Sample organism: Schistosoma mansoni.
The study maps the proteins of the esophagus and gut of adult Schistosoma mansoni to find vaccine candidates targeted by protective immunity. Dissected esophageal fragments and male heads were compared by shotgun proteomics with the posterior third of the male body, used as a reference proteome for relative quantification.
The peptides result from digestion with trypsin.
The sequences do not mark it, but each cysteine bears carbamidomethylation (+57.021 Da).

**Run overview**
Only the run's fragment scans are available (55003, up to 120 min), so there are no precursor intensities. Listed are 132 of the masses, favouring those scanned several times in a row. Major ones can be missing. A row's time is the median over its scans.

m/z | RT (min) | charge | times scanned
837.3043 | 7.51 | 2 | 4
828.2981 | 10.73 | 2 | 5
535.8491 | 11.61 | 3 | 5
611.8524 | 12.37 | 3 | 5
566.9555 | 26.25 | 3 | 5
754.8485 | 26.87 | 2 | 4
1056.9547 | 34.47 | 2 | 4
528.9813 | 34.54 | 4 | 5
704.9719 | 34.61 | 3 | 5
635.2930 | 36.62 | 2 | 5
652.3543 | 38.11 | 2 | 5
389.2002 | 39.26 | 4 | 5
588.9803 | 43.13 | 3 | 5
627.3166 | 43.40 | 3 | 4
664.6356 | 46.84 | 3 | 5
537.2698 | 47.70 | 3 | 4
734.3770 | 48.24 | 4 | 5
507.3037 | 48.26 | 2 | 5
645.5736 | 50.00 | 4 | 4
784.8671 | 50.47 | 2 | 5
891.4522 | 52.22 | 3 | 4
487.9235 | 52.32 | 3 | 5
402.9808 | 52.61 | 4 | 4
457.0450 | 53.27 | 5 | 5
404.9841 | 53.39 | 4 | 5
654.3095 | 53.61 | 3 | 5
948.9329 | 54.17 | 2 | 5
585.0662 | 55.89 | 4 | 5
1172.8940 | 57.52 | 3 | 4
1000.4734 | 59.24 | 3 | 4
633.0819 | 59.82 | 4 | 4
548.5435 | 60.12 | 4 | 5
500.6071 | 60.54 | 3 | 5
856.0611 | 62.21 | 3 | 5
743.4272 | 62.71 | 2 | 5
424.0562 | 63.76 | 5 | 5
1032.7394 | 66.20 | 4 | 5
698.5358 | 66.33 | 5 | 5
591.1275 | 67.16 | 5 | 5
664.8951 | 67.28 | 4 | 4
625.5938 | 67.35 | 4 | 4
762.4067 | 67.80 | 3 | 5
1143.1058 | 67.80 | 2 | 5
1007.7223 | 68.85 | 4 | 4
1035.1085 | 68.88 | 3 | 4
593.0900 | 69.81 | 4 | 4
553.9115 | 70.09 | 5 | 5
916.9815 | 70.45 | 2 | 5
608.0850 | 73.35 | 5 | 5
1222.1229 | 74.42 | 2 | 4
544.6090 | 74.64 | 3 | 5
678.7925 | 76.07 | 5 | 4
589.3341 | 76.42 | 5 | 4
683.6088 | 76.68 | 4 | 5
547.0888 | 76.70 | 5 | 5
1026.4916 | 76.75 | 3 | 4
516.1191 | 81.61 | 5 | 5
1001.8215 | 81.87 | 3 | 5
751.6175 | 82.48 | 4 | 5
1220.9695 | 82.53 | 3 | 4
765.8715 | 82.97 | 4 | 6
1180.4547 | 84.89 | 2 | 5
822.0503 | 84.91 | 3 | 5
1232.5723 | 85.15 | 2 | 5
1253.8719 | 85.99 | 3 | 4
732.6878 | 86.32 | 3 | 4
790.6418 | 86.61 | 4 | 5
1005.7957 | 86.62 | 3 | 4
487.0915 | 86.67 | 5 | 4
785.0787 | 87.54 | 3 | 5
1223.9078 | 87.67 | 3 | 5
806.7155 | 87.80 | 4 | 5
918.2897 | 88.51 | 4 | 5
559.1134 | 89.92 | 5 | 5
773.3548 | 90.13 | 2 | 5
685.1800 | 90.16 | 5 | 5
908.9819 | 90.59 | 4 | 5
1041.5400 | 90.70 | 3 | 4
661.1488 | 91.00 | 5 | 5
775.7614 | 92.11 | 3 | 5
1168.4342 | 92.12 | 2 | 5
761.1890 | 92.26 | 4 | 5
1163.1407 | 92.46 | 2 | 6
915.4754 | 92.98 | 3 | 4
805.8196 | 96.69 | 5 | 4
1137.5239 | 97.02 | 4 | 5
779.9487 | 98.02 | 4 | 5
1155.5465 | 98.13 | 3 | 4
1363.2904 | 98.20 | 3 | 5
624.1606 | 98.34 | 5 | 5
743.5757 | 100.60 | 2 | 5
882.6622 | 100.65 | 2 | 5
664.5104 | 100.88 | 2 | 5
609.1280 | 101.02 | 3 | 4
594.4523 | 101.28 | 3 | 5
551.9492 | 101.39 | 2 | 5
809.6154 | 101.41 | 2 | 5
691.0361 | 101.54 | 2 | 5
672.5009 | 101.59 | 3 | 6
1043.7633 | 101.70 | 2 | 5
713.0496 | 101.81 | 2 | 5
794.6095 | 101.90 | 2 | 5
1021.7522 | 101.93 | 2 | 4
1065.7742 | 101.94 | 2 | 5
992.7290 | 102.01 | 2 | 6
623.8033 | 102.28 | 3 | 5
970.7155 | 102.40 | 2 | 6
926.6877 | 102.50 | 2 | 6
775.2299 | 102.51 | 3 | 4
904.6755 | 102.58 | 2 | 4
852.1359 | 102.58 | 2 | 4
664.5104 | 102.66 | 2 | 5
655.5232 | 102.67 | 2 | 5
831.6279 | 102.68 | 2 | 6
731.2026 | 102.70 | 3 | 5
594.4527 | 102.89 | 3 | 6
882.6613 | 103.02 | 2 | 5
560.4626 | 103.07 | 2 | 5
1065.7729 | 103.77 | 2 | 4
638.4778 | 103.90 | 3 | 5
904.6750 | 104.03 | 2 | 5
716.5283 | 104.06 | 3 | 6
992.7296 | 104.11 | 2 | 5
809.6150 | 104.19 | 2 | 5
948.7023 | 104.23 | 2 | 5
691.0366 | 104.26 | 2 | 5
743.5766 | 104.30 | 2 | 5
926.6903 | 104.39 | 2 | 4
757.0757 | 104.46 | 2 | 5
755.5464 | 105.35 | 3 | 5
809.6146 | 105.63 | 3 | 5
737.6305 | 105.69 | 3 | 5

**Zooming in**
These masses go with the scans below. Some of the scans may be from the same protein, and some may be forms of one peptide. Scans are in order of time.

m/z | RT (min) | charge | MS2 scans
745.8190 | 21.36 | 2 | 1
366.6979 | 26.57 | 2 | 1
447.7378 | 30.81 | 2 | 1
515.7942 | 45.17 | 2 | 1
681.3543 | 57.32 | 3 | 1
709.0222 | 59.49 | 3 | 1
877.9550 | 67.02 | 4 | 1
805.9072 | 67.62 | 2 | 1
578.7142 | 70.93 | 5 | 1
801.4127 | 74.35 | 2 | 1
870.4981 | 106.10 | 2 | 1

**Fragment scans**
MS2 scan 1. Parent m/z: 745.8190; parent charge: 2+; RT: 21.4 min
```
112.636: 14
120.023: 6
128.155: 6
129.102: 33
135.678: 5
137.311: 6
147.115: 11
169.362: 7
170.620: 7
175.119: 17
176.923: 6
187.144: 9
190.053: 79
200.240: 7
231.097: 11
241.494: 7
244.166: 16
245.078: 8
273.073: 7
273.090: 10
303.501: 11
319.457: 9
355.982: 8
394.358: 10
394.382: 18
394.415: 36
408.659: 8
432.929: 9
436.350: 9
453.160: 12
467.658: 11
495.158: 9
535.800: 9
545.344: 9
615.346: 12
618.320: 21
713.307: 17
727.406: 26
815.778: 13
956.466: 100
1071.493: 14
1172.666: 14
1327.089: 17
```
Shortlist:
1) (ac)-M(ox)TEDPEDNEKPK	0.99
Protein: Huntingtin interacting protein-related (G4VQH5)
Assignments:
147.115  y1
244.166  y2
615.346  y5
956.466  y8
1071.493  y9
190.053  b1
129.102  y1-18
273.090  b2-18
713.307  internal-PEDNEK

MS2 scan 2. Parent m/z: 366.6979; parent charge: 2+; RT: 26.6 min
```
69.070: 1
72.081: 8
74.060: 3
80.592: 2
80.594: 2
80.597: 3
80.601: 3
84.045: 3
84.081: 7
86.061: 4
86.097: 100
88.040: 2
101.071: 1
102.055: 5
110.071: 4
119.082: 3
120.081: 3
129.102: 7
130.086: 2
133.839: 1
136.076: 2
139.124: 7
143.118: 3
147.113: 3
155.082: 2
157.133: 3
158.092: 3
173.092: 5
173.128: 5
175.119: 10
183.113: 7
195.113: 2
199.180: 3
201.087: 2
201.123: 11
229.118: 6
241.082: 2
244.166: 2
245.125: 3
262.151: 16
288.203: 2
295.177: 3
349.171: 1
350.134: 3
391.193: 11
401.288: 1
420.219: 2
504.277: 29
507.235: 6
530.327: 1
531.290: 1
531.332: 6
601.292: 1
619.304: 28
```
Shortlist: unassigned

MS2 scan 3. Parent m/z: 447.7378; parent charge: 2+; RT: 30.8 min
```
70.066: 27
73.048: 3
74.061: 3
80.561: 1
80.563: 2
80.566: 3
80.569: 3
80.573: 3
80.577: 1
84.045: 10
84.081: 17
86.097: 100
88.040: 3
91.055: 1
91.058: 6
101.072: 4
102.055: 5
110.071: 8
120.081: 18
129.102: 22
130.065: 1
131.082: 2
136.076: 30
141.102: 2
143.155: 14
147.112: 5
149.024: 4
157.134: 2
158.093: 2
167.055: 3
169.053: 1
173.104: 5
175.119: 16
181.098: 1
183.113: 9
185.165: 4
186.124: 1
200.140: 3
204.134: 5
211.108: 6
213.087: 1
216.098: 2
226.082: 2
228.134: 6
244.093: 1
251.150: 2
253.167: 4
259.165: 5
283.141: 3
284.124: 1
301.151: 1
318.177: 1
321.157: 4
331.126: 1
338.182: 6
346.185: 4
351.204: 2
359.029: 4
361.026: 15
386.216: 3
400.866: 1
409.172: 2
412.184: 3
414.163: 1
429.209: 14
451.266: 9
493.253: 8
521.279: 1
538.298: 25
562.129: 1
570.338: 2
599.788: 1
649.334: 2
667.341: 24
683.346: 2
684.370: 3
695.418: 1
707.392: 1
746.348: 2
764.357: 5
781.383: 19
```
Shortlist:
1) LNESLYR	0.99
Protein: Rna-binding protein musashi-related (A0A3Q0KQU9)
Assignments:
175.119  y1
338.182  y2
451.266  y3
538.298  y4
667.341  y5
781.383  y6
228.134  b2
158.093  y1-17
321.157  y2-17
649.334  y5-18
764.357  y6-17
211.108  b2-17
200.140  a2
216.098  internal-NE-28
226.082  internal-NE-18
244.093  internal-NE
331.126  internal-NES
84.045  imm E-18
86.097  imm L/I
102.055  imm E
136.076  imm Y

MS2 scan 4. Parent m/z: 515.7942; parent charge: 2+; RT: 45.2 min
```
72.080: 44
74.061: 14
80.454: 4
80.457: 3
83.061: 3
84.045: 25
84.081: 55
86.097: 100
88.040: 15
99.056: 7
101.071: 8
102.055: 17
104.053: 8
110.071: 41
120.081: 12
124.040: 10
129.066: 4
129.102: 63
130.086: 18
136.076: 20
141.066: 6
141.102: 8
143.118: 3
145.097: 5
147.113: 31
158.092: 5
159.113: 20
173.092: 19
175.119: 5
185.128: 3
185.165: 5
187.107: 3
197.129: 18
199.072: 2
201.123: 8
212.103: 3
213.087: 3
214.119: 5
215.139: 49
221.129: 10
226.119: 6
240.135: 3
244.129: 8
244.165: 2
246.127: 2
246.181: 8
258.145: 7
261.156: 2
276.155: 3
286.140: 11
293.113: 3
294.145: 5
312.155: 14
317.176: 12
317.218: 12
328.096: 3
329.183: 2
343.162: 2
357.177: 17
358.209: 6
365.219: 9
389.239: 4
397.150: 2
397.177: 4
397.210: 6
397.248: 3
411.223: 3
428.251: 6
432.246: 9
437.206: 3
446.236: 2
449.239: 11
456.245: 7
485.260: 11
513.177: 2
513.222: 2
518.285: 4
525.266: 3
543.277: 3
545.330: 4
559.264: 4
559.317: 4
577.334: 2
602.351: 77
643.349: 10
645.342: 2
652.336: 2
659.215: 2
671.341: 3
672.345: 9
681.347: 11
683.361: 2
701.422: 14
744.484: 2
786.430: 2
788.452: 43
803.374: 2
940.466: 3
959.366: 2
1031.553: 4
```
Shortlist:
1) ELSVGLDAVK	0.99
Protein: Huntingtin interacting protein-related (G4VQH5)
Assignments:
147.113  y1
246.181  y2
317.218  y3
432.246  y4
545.330  y5
602.351  y6
701.422  y7
788.452  y8
129.102  y1-18
130.086  y1-17
312.155  b3-18
411.223  b4-18
102.055  a1
215.139  a2
226.119  internal-SVG-18
244.129  internal-SVG
286.140  internal-GLD
357.177  internal-GLDA
72.080  imm V
84.045  imm E-18
84.081  imm K-17
86.097  imm L/I
88.040  imm D

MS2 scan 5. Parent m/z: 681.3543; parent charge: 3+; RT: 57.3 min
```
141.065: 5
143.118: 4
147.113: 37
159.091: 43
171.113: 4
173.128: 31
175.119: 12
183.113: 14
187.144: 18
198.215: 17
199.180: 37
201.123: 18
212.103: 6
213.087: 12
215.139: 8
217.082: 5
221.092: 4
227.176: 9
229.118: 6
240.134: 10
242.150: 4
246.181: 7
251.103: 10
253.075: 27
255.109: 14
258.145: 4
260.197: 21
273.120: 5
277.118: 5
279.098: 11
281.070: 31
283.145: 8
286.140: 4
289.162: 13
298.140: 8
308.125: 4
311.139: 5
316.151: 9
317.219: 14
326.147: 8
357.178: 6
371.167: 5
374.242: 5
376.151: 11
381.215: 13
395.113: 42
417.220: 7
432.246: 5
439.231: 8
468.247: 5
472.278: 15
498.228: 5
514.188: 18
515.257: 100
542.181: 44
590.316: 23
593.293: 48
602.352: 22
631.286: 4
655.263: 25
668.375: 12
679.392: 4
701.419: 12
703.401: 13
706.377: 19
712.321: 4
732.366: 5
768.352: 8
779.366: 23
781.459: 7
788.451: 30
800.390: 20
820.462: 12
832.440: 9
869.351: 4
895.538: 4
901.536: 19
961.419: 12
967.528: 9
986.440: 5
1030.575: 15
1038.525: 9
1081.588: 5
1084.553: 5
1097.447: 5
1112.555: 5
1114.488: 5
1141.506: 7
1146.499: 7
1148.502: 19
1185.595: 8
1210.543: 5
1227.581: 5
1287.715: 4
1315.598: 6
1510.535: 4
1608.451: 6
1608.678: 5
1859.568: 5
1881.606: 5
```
Compared with scan 4, this peptide measures about 1011.47 Da heavier. The peaks in common include scan 4's y1, y2, y3, y4, y6, y7 and y8.
Shortlist:
1) VTDYFEEKELSVGLDAVK	0.90
Protein: Huntingtin interacting protein-related (G4VQH5)
Assignments:
147.113  y1
246.181  y2
317.219  y3
432.246  y4
602.352  y6
701.419  y7
788.451  y8
901.536  y9
1030.575  y10
1287.715  y12
201.123  b2
316.151  b3
1141.506  b9
183.113  b2-18
298.140  b3-18
173.128  a2
286.140  internal-GLD
357.178  internal-GLDA

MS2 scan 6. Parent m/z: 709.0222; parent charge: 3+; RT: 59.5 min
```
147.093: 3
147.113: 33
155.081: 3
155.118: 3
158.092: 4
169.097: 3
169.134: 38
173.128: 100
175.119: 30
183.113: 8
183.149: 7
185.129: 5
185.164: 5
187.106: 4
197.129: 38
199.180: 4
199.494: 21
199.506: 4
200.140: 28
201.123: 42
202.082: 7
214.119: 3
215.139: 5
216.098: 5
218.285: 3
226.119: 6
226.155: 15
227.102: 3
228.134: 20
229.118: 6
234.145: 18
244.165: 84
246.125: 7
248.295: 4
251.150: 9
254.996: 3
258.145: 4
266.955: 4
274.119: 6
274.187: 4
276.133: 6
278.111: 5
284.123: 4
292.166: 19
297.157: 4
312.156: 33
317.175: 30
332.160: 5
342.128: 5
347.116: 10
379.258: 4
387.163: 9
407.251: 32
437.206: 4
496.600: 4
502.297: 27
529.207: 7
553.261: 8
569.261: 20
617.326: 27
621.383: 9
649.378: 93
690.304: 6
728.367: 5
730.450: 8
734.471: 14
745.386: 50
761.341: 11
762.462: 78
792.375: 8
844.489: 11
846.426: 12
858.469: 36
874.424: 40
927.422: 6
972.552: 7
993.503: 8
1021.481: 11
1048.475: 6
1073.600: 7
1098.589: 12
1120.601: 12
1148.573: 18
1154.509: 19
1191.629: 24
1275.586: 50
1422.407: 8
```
Shortlist:
1) SNNAKFETFDILQDEVVR	0.99
Protein: Putative glutaredoxin, grx (G4V9X6)
Assignments:
175.119  y1
274.187  y2
502.297  y4
617.326  y5
745.386  y6
858.469  y7
202.082  b2
387.163  b4
1154.509  b10
158.092  y1-17
1021.481  b9-18

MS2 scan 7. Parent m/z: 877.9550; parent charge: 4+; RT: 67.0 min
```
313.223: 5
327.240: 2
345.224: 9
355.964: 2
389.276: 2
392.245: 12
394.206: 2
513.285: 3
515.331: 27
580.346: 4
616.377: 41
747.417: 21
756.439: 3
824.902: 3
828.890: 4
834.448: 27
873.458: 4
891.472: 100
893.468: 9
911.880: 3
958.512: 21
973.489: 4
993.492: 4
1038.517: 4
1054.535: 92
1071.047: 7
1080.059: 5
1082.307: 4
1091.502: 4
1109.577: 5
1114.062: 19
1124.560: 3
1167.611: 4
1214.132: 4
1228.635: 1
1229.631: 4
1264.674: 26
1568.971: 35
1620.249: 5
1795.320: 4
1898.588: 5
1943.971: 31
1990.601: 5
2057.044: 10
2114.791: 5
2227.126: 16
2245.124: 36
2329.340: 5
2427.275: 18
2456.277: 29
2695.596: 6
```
Shortlist:
1) DGFGRPFAGGESVSQRPVVITSPIYGSMTGIIGR	0.90
Protein: Ceramidase (A0A3Q0KUG7)
Assignments:
345.224  y3
515.331  y5
616.377  y6
747.417  y7
834.448  y8
891.472  y9
1054.535  y10
1167.611  y11
1264.674  y12
1091.502  b11
824.902  b16^2
1943.971  b19
2057.044  b20
2245.124  b22
873.458  b25^3
1071.047  b21-17^2
2227.126  b22-18
1114.062  b22-18^2

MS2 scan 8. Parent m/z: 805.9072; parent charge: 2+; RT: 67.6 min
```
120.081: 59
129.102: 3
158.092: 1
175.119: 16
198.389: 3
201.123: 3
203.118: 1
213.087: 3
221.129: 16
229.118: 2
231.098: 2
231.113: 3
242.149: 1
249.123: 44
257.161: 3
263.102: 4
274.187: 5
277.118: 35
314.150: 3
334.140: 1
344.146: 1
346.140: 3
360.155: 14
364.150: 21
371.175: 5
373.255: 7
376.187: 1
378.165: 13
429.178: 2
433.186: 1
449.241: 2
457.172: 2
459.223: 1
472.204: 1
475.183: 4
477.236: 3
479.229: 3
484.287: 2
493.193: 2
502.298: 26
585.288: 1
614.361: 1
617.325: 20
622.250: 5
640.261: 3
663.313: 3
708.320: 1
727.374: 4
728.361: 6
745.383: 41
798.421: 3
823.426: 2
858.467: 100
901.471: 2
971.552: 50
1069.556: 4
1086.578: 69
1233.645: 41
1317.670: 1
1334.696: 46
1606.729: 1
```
Compared with scan 6, the neutral mass is about 514.24 Da lighter. Recurring here: scan 6's y1, y2, y4, y5, y6 and y7. Shifted by that mass: that scan's b10 to 640.261 (b5 here).
Shortlist:
1) FETFDILQDEVVR	0.99
Protein: Putative glutaredoxin, grx (G4V9X6)
Assignments:
175.119  y1
274.187  y2
373.255  y3
502.298  y4
617.325  y5
745.383  y6
858.467  y7
971.552  y8
1086.578  y9
1233.645  y10
1334.696  y11
277.118  b2
378.165  b3
640.261  b5
158.092  y1-17
257.161  y2-17
484.287  y4-18
727.374  y6-18
728.361  y6-17
1069.556  y9-17
1317.670  y11-17
360.155  b3-18
622.250  b5-18
249.123  a2
201.123  internal-DI-28
213.087  internal-ET-18
229.118  internal-DI
231.098  internal-ET
242.149  internal-LQ
263.102  internal-FD
344.146  internal-DEV
346.140  internal-TFD-18
364.150  internal-TFD
376.187  internal-FDI
472.204  internal-QDEV
477.236  internal-TFDI
493.193  internal-ETFD
120.081  imm F

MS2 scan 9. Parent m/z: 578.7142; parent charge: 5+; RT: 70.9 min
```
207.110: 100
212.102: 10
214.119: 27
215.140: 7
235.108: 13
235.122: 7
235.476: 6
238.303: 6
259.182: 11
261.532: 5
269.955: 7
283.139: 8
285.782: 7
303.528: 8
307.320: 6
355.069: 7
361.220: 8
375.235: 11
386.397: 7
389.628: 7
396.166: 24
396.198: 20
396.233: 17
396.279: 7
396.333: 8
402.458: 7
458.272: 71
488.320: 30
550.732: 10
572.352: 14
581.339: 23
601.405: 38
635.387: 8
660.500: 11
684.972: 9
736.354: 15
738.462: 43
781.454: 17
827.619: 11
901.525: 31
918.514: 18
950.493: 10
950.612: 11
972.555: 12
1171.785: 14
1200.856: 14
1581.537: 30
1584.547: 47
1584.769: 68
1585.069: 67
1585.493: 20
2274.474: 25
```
Shortlist:
1) VRPLDTVHQLMDLTSPNAYHLIVTR	0.90
Protein: Ceramidase (A0A3Q0KUG7)
Assignments:
375.235  y3
488.320  y4
601.405  y5
738.462  y6
901.525  y7
972.555  y8
581.339  b5
781.454  b7
918.514  b8
361.220  y6-17^2
950.493  b17-18^2
283.139  internal-PNA

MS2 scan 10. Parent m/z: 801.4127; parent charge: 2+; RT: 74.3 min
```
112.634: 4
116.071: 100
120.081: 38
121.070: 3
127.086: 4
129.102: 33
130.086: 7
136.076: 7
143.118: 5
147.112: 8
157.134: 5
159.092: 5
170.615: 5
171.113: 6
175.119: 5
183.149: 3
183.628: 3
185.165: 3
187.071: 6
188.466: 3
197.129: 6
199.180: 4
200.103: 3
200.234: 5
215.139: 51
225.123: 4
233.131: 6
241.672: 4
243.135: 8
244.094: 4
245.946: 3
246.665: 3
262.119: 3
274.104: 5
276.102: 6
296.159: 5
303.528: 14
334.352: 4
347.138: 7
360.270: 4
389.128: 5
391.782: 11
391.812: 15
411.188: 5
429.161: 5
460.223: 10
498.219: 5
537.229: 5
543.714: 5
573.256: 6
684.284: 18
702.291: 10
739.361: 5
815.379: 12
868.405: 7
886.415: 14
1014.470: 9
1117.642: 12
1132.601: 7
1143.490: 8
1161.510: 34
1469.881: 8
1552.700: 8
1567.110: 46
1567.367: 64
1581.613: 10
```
Shortlist:
1) ELADSGELAQM(ox)LIVP	0.90
Protein: Putative glutaredoxin, grx (G4V9X6)
Assignments:
116.071  y1
215.139  y2
243.135  b2
573.256  b6
702.291  b7
815.379  b8
886.415  b9
1014.470  b10
1161.510  b11
197.129  y2-18
225.123  b2-18
296.159  b3-18
411.188  b4-18
498.219  b5-18
684.284  b7-18
868.405  b9-18
1143.490  b11-18
274.104  internal-ADS
347.138  internal-AQM(ox)
389.128  internal-DSGE
460.223  internal-LAQM(ox)

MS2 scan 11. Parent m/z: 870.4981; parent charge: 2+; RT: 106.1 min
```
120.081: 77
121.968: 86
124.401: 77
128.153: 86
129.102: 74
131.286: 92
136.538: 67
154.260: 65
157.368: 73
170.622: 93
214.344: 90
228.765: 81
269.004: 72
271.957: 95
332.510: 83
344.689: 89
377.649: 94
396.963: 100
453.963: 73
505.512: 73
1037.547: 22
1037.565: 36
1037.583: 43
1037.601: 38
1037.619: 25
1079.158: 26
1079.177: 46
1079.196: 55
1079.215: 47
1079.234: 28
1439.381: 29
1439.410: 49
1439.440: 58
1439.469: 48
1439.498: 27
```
Shortlist: no reliable match

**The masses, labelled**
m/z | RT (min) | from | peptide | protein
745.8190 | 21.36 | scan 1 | (ac)-M(ox)TEDPEDNEKPK | Huntingtin interacting protein-related (G4VQH5)
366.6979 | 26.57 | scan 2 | unknown | -
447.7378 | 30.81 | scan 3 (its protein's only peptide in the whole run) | LNESLYR | Rna-binding protein musashi-related (A0A3Q0KQU9) (rests on one peptide)
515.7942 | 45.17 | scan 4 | ELSVGLDAVK | Huntingtin interacting protein-related (G4VQH5)
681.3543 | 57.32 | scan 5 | VTDYFEEKELSVGLDAVK | Huntingtin interacting protein-related (G4VQH5)
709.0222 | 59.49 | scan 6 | SNNAKFETFDILQDEVVR | Putative glutaredoxin, grx (G4V9X6)
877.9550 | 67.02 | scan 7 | DGFGRPFAGGESVSQRPVVITSPIYGSMTGIIGR | Ceramidase (A0A3Q0KUG7)
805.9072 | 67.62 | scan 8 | FETFDILQDEVVR | Putative glutaredoxin, grx (G4V9X6)
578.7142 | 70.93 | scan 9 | VRPLDTVHQLMDLTSPNAYHLIVTR | Ceramidase (A0A3Q0KUG7)
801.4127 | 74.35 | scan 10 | ELADSGELAQM(ox)LIVP | Putative glutaredoxin, grx (G4V9X6)
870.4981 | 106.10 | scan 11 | unknown | -

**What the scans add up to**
- Scans 1, 4 and 5: 3 peptides of Huntingtin interacting protein-related (G4VQH5). These scans cover residues 1-12 and 28-45 of its 107 residues.
- Scans 6, 8 and 10: 3 peptides of Putative glutaredoxin, grx (G4V9X6). These scans cover residues 155-172 and 202-216 of its 216 residues.
- Scans 7 and 9: 2 peptides of Ceramidase (A0A3Q0KUG7). These scans cover residues 117-141 and 148-181 of its 429 residues.